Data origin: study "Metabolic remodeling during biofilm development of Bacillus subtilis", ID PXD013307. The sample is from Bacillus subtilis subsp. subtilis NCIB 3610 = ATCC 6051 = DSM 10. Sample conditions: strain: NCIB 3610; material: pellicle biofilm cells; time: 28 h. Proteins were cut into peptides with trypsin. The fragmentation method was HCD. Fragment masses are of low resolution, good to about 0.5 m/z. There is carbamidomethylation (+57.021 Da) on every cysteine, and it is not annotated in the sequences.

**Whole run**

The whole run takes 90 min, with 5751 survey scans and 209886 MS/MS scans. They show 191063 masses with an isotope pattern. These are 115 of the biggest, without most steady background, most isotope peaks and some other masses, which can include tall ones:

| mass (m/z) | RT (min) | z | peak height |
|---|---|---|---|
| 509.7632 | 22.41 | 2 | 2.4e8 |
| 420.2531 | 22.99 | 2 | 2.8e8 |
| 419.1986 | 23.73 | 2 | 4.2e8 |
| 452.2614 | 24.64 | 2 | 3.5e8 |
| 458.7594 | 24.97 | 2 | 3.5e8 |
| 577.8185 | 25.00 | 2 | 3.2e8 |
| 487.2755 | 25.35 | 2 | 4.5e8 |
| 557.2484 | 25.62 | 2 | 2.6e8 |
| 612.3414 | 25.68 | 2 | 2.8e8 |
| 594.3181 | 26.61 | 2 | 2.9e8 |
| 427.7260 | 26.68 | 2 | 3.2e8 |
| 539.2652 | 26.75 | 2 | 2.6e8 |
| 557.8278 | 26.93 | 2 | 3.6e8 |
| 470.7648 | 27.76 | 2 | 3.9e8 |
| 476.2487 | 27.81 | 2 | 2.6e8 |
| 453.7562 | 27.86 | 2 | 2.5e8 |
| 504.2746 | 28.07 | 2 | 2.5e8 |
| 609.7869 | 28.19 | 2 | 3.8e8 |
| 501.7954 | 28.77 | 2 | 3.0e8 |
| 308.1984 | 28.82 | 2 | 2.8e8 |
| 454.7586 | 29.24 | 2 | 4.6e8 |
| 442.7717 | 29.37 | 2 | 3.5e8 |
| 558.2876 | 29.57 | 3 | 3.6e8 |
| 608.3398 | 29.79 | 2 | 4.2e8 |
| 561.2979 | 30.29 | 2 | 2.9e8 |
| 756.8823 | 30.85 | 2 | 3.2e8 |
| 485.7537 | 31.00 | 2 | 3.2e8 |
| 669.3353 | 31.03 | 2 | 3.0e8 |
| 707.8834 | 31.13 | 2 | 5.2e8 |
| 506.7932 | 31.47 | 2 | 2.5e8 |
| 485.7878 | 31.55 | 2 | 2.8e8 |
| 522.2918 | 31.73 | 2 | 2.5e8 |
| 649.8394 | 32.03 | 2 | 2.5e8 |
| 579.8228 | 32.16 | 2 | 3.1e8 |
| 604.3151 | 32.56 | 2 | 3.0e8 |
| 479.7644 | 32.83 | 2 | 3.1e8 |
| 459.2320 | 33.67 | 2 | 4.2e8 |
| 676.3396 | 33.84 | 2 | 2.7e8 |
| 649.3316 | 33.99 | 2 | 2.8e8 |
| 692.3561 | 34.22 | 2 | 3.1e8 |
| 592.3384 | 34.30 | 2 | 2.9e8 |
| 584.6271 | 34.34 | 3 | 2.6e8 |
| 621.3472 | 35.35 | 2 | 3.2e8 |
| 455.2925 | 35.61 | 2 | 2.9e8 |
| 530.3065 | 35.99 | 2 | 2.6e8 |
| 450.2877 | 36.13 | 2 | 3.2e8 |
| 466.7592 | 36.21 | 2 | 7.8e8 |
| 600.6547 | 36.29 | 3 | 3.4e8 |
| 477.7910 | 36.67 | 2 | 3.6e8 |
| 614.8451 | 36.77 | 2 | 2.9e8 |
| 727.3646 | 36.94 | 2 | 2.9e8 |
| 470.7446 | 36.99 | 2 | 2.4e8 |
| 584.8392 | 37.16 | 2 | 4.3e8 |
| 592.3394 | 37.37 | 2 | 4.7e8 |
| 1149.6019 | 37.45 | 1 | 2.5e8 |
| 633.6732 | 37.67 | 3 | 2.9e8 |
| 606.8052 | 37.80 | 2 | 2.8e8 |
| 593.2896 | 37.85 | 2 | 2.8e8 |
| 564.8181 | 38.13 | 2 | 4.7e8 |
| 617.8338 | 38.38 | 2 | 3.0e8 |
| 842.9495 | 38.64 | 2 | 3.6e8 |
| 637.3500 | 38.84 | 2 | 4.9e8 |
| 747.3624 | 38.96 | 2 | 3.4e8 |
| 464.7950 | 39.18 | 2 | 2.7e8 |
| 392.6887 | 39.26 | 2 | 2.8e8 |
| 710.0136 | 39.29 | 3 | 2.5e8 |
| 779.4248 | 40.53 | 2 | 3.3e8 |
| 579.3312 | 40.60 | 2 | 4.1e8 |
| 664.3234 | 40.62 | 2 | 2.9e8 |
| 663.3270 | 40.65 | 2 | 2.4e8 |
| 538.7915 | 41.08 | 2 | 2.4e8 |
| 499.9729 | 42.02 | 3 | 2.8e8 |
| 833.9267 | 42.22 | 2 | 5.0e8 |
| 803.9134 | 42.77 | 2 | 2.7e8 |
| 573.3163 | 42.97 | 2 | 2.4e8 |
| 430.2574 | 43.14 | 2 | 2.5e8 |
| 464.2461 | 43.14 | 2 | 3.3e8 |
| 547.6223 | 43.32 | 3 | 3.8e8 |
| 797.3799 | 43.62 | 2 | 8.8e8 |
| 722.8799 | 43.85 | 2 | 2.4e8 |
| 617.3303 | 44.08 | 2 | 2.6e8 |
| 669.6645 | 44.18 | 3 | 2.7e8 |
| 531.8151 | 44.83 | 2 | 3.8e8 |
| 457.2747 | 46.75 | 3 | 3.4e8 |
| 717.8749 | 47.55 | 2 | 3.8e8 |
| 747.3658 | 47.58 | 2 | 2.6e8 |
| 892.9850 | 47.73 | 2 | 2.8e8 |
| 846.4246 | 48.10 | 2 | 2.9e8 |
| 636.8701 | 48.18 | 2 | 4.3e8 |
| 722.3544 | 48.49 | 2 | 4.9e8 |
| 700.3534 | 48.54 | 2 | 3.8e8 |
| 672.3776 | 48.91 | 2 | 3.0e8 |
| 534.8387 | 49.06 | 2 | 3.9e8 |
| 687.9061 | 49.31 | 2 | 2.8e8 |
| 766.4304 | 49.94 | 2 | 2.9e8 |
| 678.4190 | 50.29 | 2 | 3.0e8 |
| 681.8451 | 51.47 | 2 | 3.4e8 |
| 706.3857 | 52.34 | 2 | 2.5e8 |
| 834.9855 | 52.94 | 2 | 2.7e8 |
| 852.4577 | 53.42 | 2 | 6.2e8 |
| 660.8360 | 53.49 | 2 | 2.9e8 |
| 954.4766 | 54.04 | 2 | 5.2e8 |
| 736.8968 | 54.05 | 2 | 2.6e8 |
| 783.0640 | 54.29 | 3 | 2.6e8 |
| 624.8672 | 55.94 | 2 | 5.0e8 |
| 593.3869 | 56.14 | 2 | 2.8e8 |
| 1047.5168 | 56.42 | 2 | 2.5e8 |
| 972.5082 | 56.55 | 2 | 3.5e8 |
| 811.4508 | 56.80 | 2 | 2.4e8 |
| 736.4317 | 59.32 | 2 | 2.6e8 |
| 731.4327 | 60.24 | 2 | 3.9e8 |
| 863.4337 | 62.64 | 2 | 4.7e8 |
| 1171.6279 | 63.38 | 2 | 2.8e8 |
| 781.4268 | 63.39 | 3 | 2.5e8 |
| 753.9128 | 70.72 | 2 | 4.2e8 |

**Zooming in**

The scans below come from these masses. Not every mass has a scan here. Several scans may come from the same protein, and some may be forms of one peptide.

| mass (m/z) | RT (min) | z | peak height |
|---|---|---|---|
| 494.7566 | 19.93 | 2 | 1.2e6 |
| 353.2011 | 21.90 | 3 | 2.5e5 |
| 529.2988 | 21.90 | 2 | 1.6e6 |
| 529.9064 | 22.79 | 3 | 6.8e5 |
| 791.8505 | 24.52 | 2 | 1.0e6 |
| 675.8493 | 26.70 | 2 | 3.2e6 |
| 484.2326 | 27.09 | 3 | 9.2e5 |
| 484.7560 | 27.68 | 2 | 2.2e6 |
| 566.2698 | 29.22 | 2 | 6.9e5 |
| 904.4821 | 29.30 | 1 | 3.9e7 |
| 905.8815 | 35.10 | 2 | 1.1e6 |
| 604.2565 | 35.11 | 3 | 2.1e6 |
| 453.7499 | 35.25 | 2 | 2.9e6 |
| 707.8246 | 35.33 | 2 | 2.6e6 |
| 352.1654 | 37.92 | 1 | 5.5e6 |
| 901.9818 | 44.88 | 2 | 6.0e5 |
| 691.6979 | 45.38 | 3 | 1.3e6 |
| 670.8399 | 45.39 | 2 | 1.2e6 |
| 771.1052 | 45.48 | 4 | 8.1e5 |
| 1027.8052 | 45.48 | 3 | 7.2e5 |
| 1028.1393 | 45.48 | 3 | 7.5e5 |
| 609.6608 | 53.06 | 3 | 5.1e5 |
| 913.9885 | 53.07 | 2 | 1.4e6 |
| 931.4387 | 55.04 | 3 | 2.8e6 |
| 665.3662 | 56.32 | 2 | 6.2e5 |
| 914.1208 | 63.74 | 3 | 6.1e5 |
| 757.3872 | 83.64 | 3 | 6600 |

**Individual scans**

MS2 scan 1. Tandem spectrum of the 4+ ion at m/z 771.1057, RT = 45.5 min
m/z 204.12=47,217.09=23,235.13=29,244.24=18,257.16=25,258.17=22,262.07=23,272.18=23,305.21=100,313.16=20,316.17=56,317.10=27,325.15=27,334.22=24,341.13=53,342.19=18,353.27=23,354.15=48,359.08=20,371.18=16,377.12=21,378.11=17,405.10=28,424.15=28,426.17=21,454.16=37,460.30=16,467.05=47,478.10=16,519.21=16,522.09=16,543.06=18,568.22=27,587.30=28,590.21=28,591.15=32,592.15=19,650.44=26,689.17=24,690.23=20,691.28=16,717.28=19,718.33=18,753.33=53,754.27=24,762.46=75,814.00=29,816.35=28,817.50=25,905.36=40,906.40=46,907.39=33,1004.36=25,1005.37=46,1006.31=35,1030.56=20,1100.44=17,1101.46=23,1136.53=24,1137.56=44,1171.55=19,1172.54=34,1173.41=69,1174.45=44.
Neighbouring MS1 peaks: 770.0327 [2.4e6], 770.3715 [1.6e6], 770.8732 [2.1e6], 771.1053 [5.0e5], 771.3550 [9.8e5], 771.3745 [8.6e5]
Candidates:
- GHNNVQGACDMGTLPGWLPGYQHITDDK	probable, 90%
Fragment assignments:
- y10, 1173.41
- b7 2+, 354.15
- y10 isotope, 1174.45
- y5, 591.15
- y14 2+, 814.00
- y10 2+, 587.30
- b4-H2O, 405.10
- b6, 650.44
- y2, 262.07
- y3, 377.12
- y3-H2O, 359.08
- y14 3+, 543.06
- y4, 478.10
- b5, 522.09
- y4-H2O, 460.30

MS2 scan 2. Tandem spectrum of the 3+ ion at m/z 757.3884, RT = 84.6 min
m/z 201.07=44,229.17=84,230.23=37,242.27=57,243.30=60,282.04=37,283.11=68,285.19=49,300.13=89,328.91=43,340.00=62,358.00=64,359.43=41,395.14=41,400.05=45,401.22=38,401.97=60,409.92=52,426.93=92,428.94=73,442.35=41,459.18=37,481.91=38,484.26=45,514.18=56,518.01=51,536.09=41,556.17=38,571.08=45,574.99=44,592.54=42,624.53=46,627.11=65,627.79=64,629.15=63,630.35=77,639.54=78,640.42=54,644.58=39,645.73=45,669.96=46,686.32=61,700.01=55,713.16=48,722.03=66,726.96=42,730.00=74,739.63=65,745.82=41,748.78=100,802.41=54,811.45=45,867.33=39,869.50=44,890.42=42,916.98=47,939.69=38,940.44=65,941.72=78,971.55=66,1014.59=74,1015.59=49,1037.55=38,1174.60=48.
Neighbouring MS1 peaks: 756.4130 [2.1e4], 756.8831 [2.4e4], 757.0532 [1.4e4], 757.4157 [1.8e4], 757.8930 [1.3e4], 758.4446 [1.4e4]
Candidates: no confident match

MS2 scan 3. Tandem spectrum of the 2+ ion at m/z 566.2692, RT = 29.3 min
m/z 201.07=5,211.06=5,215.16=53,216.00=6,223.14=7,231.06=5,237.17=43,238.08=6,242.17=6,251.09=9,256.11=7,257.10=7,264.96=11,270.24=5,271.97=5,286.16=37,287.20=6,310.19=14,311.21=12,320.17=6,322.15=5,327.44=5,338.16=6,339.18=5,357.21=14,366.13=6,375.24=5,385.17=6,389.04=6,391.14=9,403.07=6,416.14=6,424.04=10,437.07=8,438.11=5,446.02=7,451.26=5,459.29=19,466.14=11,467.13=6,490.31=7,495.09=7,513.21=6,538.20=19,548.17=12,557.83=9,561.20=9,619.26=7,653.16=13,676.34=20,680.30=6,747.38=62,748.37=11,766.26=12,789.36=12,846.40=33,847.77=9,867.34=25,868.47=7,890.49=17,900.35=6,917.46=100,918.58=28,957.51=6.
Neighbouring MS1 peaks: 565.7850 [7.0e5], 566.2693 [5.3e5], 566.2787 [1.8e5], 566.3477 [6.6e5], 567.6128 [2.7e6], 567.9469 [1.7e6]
Candidates:
- TYTLDYAER	confident, 99%
Fragment assignments:
- a2, 237.17
- y7, 867.34
- y4, 538.20
- y5, 653.16
- y6, 766.26
- b2, 264.96
- y7 isotope, 868.47
- a3, 338.16
- b3, 366.13
- y3, 375.24

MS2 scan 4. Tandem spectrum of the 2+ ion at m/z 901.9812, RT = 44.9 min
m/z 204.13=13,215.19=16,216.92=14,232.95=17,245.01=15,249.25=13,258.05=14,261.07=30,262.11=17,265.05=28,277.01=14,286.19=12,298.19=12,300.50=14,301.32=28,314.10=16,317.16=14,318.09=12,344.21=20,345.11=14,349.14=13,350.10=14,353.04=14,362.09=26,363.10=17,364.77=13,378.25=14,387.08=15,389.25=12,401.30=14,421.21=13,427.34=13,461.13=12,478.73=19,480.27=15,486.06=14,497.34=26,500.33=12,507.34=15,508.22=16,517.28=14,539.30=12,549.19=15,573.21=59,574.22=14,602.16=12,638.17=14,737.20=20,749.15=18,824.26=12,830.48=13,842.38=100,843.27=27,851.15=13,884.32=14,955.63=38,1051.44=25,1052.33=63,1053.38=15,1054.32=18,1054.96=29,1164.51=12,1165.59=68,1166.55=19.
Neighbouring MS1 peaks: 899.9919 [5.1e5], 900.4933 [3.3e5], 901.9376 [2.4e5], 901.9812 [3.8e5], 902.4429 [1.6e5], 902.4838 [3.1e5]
Candidates:
- TAQYADVVLPATPSLEK	probable, 90%
Fragment assignments:
- y8, 842.38
- y5, 573.21
- y9, 955.63
- y8 isotope, 843.27
- b7, 749.15
- y2-H2O, 258.05
- b5-H2O, 517.28
- y5 isotope, 574.22
- y3, 389.25

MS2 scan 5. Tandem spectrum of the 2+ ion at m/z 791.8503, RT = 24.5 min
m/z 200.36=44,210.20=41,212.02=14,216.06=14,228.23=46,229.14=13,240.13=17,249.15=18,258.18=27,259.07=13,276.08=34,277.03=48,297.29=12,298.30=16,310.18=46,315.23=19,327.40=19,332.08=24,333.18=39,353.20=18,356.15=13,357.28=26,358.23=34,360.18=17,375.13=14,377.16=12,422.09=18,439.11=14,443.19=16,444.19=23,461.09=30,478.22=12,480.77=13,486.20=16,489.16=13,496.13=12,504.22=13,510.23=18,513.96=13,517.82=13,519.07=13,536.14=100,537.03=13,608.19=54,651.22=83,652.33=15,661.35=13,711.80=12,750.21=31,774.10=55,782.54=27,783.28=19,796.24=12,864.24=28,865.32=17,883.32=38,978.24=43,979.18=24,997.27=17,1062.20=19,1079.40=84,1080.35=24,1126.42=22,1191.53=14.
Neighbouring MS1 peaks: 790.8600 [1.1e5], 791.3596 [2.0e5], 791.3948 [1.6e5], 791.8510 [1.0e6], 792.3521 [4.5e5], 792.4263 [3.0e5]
Candidates:
- QVFETNNVDNCSR	confident, 99%
Fragment assignments:
- y4, 536.14
- y9, 1079.40
- y5, 651.22
- b2, 228.23
- y8, 978.24
- y6, 750.21
- y7, 864.24
- y8 isotope, 979.18
- y9 isotope, 1080.35
- y3, 422.09
- y7 isotope, 865.32
- b4-H2O, 486.20
- y5 isotope, 652.33
- b3, 375.13
- b4, 504.22
- y4 isotope, 537.03

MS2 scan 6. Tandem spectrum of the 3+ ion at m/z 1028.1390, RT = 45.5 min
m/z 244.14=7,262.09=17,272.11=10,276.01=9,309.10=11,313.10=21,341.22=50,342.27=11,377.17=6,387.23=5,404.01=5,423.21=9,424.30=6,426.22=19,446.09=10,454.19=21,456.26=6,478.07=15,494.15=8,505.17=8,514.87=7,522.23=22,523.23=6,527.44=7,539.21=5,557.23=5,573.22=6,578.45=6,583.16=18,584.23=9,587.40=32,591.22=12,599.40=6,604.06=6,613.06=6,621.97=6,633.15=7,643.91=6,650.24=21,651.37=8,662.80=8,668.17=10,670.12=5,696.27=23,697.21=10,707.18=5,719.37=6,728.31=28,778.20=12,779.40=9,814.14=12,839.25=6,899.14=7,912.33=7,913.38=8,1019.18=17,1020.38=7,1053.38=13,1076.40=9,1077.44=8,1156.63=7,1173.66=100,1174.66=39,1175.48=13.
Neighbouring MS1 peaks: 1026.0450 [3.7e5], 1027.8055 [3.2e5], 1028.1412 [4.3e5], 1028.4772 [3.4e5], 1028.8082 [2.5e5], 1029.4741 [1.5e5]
Candidates:
- GHNNVQGACDMGTLPGWLPGYQHITDDK isolated at M+1	confident, 98%
Fragment assignments:
- y10, 1173.66
- y10 isotope, 1174.66
- y10 2+, 587.40
- y6, 728.31
- b5, 522.23
- b6, 650.24
- y2, 262.09
- y4, 478.07
- b10, 1053.38
- b8, 778.20
- y14 2+, 814.14
- y5, 591.22
- b3, 309.10
- b4, 423.21
- y9, 1076.40
- y9 isotope, 1077.44
- b6 isotope, 651.37
- b5-NH3, 505.17
- y2-H2O, 244.14
- y5-H2O, 573.22
- b14-H2O 2+, 719.37
- y7-NH3, 839.25
- y11 2+, 643.91
- y3, 377.17
- b5 isotope, 523.23
- b7, 707.18

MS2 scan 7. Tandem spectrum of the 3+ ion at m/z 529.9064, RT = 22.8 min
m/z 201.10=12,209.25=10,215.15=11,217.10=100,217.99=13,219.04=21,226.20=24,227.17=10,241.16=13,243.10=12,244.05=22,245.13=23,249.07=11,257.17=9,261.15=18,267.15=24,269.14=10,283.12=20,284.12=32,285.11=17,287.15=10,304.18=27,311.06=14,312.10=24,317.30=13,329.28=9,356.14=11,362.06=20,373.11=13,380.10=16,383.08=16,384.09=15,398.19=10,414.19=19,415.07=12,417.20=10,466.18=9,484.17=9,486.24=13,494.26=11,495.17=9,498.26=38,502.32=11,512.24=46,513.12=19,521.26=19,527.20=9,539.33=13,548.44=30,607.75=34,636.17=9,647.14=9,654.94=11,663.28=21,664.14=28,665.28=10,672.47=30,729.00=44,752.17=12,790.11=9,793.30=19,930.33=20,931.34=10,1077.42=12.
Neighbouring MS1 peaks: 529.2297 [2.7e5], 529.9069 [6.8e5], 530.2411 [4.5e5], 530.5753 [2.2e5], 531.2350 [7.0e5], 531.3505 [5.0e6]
Candidates:
- MLEHFHEGNMTNK	confident, 99%
Fragment assignments:
- a2, 217.10
- y12 2+, 729.00
- y10 2+, 607.75
- y11 2+, 672.47
- b9 2+, 548.44
- b11 2+ or y6, 664.14
- y5 2+, 304.18
- b2, 245.13
- y2-NH3, 244.05
- y3, 362.06
- y8, 930.33
- y7, 793.30
- y2, 261.15
- y9 2+ or b9-H2O 2+, 539.33
- y9, 1077.42
- y2-H2O, 243.10
- b3-H2O, 356.14
- y8 isotope, 931.34
- b6 2+, 398.19
- y8 2+, 466.18

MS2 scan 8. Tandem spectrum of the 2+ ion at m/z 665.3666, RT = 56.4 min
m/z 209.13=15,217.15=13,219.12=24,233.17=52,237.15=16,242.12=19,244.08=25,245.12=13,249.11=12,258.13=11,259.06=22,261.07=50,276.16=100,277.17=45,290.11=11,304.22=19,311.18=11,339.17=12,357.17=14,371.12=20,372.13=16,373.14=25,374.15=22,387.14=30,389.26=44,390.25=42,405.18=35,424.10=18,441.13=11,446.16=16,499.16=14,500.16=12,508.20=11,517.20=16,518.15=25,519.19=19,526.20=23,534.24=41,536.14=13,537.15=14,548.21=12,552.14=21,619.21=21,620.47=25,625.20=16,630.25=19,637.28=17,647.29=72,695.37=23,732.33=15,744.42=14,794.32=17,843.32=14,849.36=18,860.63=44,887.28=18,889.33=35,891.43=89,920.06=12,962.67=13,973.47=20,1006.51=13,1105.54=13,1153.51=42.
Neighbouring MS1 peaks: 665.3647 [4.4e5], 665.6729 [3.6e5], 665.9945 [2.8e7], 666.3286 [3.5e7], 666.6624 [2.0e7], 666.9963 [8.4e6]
Candidates:
- ENIIQIAEMIR	probable, 90%
Fragment assignments:
- y7, 860.63
- b2, 244.08
- y5, 619.21
- y8, 973.47
- y6, 732.33
- b3, 357.17
- b3-H2O, 339.17
- y4, 548.21

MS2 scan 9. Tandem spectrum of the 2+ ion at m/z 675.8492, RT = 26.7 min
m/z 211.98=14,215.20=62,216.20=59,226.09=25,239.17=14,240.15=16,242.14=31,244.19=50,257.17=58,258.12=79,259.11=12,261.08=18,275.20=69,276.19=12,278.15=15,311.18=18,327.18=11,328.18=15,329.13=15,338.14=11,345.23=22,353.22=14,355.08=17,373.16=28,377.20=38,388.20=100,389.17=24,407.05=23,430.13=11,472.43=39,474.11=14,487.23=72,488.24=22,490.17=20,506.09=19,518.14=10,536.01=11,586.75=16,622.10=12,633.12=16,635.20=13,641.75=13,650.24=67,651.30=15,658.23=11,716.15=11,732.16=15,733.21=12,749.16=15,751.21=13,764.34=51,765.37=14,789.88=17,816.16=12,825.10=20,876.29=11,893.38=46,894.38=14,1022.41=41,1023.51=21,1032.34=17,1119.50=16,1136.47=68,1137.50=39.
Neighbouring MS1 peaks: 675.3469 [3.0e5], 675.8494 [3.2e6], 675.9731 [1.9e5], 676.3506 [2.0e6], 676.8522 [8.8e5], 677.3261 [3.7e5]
Candidates:
- ITNEENYVIQK	confident, 99%
Fragment assignments:
- y3, 388.20
- y4, 487.23
- y2, 275.20
- y9, 1136.47
- y5, 650.24
- b2, 215.20
- y2-H2O, 257.17
- y6, 764.34
- y7, 893.38
- y8, 1022.41
- y9 isotope, 1137.50
- y3 isotope, 389.17
- y4 isotope, 488.24
- y8 isotope, 1023.51
- b3-H2O, 311.18
- y9-NH3, 1119.50
- y5 isotope, 651.30
- b3, 329.13
- y7 isotope, 894.38
- y6 isotope, 765.37
- a4, 430.13

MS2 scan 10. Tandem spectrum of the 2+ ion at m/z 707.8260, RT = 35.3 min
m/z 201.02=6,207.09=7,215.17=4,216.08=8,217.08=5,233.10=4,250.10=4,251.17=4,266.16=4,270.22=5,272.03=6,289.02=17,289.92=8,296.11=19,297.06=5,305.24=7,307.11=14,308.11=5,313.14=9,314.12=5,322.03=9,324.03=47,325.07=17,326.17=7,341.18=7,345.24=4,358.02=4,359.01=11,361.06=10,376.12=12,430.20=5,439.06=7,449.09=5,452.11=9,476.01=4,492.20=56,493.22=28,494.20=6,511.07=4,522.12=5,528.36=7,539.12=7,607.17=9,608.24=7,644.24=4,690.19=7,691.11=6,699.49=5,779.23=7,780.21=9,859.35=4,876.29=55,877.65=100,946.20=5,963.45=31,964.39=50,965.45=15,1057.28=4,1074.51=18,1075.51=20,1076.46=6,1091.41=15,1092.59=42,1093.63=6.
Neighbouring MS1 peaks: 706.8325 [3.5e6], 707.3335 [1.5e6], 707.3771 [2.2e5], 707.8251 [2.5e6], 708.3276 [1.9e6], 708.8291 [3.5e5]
Candidates:
- YCQSPATDGLFR	confident, 99%
Fragment assignments:
- y4, 492.20
- y8, 876.29
- b2, 324.03
- y9, 963.45
- b10-H2O, 1075.51
- a2, 296.11
- y10-NH3, 1074.51
- y10, 1091.41
- y5, 607.17
- b3, 452.11
- a7, 780.21
- y2, 322.03
- b4, 539.12
- y7, 779.23
- b4-NH3, 522.12
- y8-NH3, 859.35
- a4, 511.07

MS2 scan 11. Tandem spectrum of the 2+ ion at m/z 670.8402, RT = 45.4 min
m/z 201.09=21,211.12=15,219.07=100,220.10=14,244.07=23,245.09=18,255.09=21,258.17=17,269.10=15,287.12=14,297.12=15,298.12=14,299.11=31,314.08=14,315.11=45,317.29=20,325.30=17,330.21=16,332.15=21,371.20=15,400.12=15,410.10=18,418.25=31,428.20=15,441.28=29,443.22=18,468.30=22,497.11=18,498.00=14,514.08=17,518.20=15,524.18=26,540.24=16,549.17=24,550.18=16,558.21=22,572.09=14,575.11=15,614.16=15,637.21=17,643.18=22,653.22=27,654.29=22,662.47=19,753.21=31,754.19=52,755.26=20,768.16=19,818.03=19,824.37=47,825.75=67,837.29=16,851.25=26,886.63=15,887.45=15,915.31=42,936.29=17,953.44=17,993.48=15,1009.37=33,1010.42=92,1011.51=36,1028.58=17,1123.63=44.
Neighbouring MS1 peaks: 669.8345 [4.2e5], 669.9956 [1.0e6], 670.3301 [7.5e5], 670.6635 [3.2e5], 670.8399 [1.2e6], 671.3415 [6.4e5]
Candidates:
- SMLGQAGFMTGIK	confident, 99%
Fragment assignments:
- b2, 219.07
- y8, 824.37
- y10, 1009.37
- y3-H2O, 299.11
- y7, 753.21
- y4, 418.25
- y5, 549.17
- b2-H2O, 201.09
- b3, 332.15
- y3, 317.29
- y4-H2O, 400.12
- b4-H2O, 371.20
- b3-H2O, 314.08

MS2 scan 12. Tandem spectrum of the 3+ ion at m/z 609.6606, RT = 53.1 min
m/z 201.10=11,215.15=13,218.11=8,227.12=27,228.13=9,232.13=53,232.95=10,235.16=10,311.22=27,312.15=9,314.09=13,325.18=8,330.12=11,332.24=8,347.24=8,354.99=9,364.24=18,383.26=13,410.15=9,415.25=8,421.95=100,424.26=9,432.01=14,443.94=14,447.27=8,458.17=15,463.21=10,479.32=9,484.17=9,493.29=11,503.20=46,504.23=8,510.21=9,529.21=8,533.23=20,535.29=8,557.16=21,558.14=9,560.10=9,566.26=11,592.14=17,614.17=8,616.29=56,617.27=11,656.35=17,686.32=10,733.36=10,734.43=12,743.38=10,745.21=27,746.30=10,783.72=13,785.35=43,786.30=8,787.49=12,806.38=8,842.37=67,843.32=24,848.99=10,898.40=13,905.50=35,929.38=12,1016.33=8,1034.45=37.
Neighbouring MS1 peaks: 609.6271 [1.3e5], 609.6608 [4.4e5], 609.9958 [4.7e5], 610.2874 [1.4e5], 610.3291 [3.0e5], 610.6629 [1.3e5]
Candidates:
- VPNVFVEISPELAQER	confident, 99%
Fragment assignments:
- y7 2+, 421.95
- y7, 842.37
- y5, 616.29
- y4, 503.20
- b7, 785.35
- y6, 745.21
- b3, 311.22
- y7 isotope, 843.32
- b5, 557.16
- b6, 656.35
- y3, 432.01
- b8, 898.40
- y8, 929.38
- b9 2+, 493.29
- y5 isotope, 617.27
- y6 isotope, 746.30
- b5 isotope, 558.14
- b4, 410.15
- b9-H2O 2+, 484.17
- y4 isotope, 504.23
- a5, 529.21
- b7 isotope, 786.30

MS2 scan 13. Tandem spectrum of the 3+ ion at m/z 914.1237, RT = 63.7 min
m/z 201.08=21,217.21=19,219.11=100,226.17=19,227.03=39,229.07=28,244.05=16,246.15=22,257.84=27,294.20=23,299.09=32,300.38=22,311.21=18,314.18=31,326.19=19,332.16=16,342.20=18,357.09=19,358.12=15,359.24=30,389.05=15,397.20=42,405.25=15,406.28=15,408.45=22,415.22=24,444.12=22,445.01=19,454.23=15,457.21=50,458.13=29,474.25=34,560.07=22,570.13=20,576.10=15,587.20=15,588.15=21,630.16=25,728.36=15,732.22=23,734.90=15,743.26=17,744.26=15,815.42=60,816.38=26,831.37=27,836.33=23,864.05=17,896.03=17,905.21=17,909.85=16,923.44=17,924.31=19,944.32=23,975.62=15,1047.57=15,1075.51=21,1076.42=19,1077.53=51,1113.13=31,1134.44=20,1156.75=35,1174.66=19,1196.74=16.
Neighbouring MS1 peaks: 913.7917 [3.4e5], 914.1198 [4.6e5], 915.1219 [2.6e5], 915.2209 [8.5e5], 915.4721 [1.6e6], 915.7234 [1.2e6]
Candidates:
- SMLGQAGFMTGIKEDVMEPMIDLVK	confident, 99%
Fragment assignments:
- b2, 219.11
- y7, 815.42
- b20 2+ or y19 2+, 1077.53
- y4-NH3, 457.21
- y4, 474.25
- y3, 359.24
- y7 isotope, 816.38
- y5 2+, 294.20
- y2, 246.15
- y7 2+, 408.45
- b2-H2O, 201.08
- y9, 1075.51
- b6, 588.15
- y10, 1174.66
- y3-NH3, 342.20
- b9, 923.44
- b3, 332.16
- y5, 587.20

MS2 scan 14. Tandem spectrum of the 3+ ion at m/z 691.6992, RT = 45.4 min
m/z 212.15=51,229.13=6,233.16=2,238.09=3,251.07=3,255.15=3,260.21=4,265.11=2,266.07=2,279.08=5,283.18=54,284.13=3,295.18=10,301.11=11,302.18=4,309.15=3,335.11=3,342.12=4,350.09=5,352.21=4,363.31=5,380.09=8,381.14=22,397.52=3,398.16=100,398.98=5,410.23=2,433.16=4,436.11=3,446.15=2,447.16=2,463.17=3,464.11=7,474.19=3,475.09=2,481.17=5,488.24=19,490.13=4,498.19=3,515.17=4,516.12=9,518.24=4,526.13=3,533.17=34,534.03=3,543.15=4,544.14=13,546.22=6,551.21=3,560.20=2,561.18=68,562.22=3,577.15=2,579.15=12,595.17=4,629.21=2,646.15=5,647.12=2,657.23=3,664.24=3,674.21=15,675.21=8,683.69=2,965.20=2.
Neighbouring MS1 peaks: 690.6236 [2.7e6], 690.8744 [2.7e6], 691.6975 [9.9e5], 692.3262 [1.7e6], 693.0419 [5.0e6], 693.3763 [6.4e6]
Candidates: not identified

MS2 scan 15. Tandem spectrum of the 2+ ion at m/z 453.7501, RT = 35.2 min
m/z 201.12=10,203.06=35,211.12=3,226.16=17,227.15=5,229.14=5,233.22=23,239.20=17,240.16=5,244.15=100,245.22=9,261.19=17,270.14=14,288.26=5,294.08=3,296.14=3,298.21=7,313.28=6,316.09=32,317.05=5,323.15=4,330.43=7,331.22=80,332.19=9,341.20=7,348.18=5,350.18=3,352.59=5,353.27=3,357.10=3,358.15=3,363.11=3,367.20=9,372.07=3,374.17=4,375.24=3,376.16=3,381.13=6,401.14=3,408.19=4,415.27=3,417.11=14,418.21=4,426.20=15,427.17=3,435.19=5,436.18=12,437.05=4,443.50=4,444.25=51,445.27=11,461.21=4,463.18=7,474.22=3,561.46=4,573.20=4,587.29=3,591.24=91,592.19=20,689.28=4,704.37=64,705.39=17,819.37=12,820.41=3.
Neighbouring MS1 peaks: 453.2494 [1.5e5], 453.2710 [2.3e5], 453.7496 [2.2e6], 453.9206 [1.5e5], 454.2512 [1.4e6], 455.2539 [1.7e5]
Candidates:
- SDLFISPK	confident, 99%
Fragment assignments:
- y2, 244.15
- y5, 591.24
- y3, 331.22
- y6, 704.37
- y4, 444.25
- b2, 203.06
- b3, 316.09
- y5 isotope, 592.19
- y6 isotope, 705.39
- y2-H2O, 226.16
- y4-H2O, 426.20
- y7, 819.37
- y4 isotope, 445.27
- b4, 463.18
- a4, 435.19
- y7 isotope, 820.41

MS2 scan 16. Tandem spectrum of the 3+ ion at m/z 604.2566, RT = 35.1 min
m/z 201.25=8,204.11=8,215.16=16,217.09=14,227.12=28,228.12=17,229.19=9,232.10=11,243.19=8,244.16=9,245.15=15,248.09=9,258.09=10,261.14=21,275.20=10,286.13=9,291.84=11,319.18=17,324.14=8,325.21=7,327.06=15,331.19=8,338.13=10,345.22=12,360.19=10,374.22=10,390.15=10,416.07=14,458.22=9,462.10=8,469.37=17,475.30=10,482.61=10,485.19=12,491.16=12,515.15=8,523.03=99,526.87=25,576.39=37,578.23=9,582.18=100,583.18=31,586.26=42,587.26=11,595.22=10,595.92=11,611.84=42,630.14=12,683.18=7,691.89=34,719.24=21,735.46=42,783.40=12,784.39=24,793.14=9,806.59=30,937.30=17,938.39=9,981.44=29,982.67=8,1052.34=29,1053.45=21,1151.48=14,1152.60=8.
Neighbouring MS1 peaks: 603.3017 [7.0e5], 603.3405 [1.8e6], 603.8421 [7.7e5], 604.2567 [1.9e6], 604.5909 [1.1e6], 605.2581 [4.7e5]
Candidates:
- EDPSCAVDMSHPFYR	confident, 99%
Fragment assignments:
- y4, 582.18
- y13 3+, 523.03
- y10 2+, 611.84
- y12 2+, 735.46
- y9 2+, 576.39
- y11 2+, 691.89
- y4 isotope, 583.18
- y8, 1052.34
- y8 2+, 526.87
- y8 isotope, 1053.45
- y5, 719.24
- y7, 937.30
- y7 2+, 469.37
- y9, 1151.48
- y3, 485.19
- y5 2+, 360.19
- y2, 338.13
- y7 isotope, 938.39
- y9 isotope, 1152.60
- b3-H2O, 324.14
- y3 2+, 243.19

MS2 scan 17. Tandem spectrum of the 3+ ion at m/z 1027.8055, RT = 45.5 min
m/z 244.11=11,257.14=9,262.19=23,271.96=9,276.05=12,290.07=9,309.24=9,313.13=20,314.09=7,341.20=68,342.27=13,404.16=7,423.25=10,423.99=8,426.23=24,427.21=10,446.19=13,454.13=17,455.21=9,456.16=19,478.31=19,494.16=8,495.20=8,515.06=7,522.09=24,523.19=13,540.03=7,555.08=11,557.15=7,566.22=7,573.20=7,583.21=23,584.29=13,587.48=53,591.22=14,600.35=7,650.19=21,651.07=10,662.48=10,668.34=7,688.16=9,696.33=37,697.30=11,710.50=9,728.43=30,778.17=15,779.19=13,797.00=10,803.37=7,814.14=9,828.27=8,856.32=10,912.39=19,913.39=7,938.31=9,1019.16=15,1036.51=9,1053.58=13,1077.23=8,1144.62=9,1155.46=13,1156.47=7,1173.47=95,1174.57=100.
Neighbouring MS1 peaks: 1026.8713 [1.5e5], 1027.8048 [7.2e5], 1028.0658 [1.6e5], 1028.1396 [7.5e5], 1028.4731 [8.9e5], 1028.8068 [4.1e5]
Same neutral mass as scan 1, at another charge and at about the same time. Shared peaks include that scan's b5, b6, y2, y4, y5, y10, y10 2+ and y14 2+.
Candidates:
- GHNNVQGACDMGTLPGWLPGYQHITDDK	confident, 99%
Fragment assignments:
- y10, 1173.47
- y10 2+, 587.48
- y6 or b14 2+, 728.43
- b5, 522.09
- y2, 262.19
- b6, 650.19
- y4, 478.31
- b8, 778.17
- y5, 591.22
- y10-H2O, 1155.46
- y2-H2O, 244.11
- b6 isotope, 651.07
- y7, 856.32
- b4, 423.25
- b3, 309.24
- b9, 938.31
- y14 2+, 814.14
- a5, 494.16
- y5-H2O, 573.20

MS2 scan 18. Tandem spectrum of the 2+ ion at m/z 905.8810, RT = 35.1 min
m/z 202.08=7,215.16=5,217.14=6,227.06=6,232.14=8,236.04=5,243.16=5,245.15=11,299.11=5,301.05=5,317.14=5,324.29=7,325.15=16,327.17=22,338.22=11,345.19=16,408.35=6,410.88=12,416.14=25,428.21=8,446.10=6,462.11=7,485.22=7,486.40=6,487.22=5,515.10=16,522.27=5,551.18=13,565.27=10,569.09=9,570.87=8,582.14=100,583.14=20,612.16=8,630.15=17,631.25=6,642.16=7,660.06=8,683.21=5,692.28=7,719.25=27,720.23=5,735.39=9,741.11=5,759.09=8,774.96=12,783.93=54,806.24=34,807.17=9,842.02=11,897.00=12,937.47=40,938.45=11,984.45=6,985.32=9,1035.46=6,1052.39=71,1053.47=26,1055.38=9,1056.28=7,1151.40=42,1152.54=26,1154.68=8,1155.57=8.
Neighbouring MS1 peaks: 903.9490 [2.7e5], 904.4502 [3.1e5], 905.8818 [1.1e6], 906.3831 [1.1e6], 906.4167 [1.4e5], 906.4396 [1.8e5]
Same neutral mass as scan 16, at another charge and at about the same time. Shared peaks include scan 16's y2, y3, y4, y5, y7, y8, y9 and y12 2+.
Candidates:
- EDPSCAVDMSHPFYR	confident, 99%
Fragment assignments:
- y4, 582.14
- y8, 1052.39
- y13 2+, 783.93
- y9, 1151.40
- y7, 937.47
- y6, 806.24
- y5, 719.25
- y8 isotope, 1053.47
- y9 isotope, 1152.54
- y4 isotope, 583.14
- precursor-H2O 2+, 897.00
- b4-H2O, 410.88
- y13-H2O 2+, 774.96
- y2, 338.22
- y7 isotope, 938.45
- b2, 245.15
- y4-NH3, 565.27
- y12 2+, 735.39
- y6 isotope, 807.17
- b6, 660.06
- b7, 759.09
- y3, 485.22
- b6-H2O, 642.16
- y8-NH3, 1035.46
- b2-H2O, 227.06
- a2, 217.14
- y5 isotope, 720.23
- b7-H2O, 741.11

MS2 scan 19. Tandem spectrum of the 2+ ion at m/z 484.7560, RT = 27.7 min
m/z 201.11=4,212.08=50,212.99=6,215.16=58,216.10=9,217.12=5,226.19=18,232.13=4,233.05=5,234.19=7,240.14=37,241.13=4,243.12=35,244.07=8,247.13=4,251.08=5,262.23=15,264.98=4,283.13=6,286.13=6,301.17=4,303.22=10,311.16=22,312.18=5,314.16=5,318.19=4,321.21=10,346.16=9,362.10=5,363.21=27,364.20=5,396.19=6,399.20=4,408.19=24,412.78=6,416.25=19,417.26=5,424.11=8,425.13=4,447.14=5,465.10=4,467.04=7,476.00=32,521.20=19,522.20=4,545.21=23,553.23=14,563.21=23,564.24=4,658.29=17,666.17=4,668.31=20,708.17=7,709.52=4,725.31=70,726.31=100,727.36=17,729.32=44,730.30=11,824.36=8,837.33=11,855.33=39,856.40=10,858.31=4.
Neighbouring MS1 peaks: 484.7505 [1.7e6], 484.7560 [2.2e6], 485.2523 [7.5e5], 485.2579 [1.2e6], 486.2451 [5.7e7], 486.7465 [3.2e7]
Candidates:
- GSVGFISSSK	confident, 98%
Fragment assignments:
- y7, 725.31
- precursor-H2O 2+, 476.00
- y7 2+, 363.21
- y4, 408.19
- y6, 668.31
- y5, 521.20
- b3-H2O, 226.19
- y3, 321.21
- y8, 824.36
- y2, 234.19
- b4-H2O, 283.13
- y5 isotope, 522.20
- b4, 301.17

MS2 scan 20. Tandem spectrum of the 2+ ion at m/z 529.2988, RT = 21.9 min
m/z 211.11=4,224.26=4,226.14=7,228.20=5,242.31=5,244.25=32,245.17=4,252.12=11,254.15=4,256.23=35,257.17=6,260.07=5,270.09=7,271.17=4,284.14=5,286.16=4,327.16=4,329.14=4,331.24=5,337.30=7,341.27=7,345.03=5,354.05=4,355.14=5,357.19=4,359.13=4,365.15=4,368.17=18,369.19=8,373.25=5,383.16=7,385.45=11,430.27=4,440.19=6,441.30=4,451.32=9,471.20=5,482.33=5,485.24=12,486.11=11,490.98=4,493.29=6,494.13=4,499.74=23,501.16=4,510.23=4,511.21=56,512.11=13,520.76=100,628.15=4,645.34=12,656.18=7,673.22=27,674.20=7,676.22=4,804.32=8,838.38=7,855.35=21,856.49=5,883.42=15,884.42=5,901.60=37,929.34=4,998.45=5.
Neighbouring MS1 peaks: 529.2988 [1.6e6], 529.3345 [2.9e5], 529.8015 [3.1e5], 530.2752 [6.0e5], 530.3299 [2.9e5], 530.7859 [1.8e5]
Candidates:
- RPGAGAYPLR	confident, 99%
Fragment assignments:
- y9, 901.60
- b7, 673.22
- a9, 855.35
- y3-NH3, 368.17
- b9, 883.42
- a7, 645.34
- y3, 385.45
- y9 2+, 451.32
- y8, 804.32
- b7-NH3, 656.18
- b7 isotope, 674.20
- a2, 226.14
- y2-H2O, 270.09
- b6-NH3, 493.29
- b4-NH3, 365.15
- b2, 254.15
- y6, 676.22
- b6, 510.23

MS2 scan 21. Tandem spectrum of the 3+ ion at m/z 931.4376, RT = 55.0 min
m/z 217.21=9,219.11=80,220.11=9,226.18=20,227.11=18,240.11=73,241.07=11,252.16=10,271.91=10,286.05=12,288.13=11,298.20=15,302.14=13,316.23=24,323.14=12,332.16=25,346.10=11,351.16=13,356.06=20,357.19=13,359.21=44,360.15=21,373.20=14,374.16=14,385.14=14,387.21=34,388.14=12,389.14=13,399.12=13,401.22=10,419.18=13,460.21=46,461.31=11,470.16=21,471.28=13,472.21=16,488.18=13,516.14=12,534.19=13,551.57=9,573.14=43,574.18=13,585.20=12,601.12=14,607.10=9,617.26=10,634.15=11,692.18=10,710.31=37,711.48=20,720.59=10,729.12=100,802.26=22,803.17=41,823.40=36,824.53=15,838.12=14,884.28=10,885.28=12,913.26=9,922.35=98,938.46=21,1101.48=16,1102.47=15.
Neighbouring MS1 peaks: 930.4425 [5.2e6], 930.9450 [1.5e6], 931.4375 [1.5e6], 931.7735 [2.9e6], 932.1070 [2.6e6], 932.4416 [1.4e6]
Candidates:
- FALSDWTEPAAFPEEYDLHINNGR	confident, 99%
Fragment assignments:
- y12 2+, 729.12
- y16 2+, 922.35
- b2, 219.11
- y4, 460.21
- y5, 573.14
- y6, 710.31
- y7, 823.40
- b3, 332.16
- y13 2+, 802.26
- y8, 938.46
- y6 isotope, 711.48
- y9, 1101.48
- y7 isotope, 824.53
- y14 2+, 838.12
- b5, 534.19
- y5 isotope, 574.18
- b4, 419.18
- y4 isotope, 461.31
- y3, 346.10
- b4-H2O, 401.22

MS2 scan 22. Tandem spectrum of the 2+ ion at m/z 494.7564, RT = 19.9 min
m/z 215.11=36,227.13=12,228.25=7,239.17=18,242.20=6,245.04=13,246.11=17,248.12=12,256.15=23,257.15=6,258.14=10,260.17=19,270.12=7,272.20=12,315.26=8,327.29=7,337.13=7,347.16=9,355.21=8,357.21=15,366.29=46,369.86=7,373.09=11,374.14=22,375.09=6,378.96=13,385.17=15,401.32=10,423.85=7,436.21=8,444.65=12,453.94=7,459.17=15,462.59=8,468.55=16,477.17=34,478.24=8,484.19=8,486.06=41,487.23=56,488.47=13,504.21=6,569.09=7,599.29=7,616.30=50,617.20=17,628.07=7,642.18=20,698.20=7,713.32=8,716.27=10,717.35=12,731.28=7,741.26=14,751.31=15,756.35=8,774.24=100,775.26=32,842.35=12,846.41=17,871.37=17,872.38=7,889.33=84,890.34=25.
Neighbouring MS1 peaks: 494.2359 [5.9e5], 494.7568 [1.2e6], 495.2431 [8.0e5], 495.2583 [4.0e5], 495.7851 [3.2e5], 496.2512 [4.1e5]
Candidates:
- VDGTEIQAR	confident, 99%
Fragment assignments:
- y7, 774.24
- y8, 889.33
- y4, 487.23
- y5, 616.30
- precursor-H2O 2+, 486.06
- b2, 215.11
- y7 isotope, 775.26
- y8 isotope, 890.34
- y3, 374.14
- y2, 246.11
- y8-H2O, 871.37
- y5 isotope, 617.20
- y6, 717.35
- b3, 272.20
- b4, 373.09
- b5-H2O, 484.19
- b4-H2O, 355.21
- y7-H2O, 756.35
- y5-NH3, 599.29
- y3 isotope, 375.09

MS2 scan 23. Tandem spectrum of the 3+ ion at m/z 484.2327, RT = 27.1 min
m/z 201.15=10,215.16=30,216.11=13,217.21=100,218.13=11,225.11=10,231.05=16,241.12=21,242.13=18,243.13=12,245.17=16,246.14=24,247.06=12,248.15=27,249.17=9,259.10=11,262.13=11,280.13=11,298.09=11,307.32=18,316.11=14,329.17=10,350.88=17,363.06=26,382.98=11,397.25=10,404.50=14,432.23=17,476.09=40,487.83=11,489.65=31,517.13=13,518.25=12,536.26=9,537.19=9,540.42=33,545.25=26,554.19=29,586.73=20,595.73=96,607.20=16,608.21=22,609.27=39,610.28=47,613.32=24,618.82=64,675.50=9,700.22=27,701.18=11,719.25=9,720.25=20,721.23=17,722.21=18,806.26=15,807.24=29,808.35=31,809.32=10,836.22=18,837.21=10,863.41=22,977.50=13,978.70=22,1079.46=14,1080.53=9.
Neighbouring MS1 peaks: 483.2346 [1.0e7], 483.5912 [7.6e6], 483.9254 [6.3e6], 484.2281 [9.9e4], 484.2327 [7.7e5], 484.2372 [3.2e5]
Candidates:
- EDVM[+15.9949]EPM[+15.9949]IDLVK	possible, 40%
Fragment assignments:
- a2, 217.21
- b8 2+, 489.65
- y9 2+, 554.19
- y2, 246.14
- b2, 245.17
- a3, 316.11
- b8, 977.50

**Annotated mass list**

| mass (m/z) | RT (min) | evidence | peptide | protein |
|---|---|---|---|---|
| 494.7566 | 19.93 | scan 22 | VDGTEIQAR | yrhE |
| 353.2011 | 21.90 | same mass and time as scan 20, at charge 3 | RPGAGAYPLR | yrhE |
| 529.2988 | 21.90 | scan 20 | RPGAGAYPLR | yrhE |
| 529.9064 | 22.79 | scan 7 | MLEHFHEGNMTNK | yrhE |
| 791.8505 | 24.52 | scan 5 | QVFETNNVDNCSR | yrhE |
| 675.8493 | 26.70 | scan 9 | ITNEENYVIQK | yrhE |
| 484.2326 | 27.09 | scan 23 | EDVM[+15.9949]EPM[+15.9949]IDLVK (only a guess) | yrhE, if the peptide is right |
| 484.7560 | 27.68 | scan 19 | GSVGFISSSK | yrhE |
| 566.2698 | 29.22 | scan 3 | TYTLDYAER | yrhE |
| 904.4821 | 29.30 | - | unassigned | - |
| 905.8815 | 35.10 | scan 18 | EDPSCAVDMSHPFYR | yrhE |
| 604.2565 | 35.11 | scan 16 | EDPSCAVDMSHPFYR | yrhE |
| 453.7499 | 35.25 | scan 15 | SDLFISPK | yrhE |
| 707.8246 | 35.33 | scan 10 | YCQSPATDGLFR | yrhE |
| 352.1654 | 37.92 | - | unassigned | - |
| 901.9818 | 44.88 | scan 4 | TAQYADVVLPATPSLEK | yrhE |
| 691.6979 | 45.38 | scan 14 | unassigned | - |
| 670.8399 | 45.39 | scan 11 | SMLGQAGFMTGIK | yrhE |
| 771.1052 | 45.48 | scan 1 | GHNNVQGACDMGTLPGWLPGYQHITDDK | yrhE |
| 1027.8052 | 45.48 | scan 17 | GHNNVQGACDMGTLPGWLPGYQHITDDK | yrhE |
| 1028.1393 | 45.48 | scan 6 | GHNNVQGACDMGTLPGWLPGYQHITDDK isolated at M+1 | yrhE |
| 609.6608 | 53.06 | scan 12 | VPNVFVEISPELAQER | yrhE |
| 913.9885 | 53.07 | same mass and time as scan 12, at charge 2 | VPNVFVEISPELAQER | yrhE |
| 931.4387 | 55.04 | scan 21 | FALSDWTEPAAFPEEYDLHINNGR | yrhE |
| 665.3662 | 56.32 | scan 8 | ENIIQIAEMIR | yrhE |
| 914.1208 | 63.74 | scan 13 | SMLGQAGFMTGIKEDVMEPMIDLVK | yrhE |
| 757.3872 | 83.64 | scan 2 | unassigned | - |

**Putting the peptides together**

- Scans 1, 3, 4, 5, 6, 7, 8, 9, 10, 11, 12, 13, 15, 16, 17, 18, 19, 20, 21 and 22: 17 peptides of Putative formate dehydrogenase YrhE (yrhE, Q795Y4). These scans cover residues 11-19, 133-147, 215-239, 358-378, 382-406, 469-476, 518-526, 533-543, 581-618, 691-707, 809-845 and 853-868 of its 980 residues. Scan 23 may belong here too.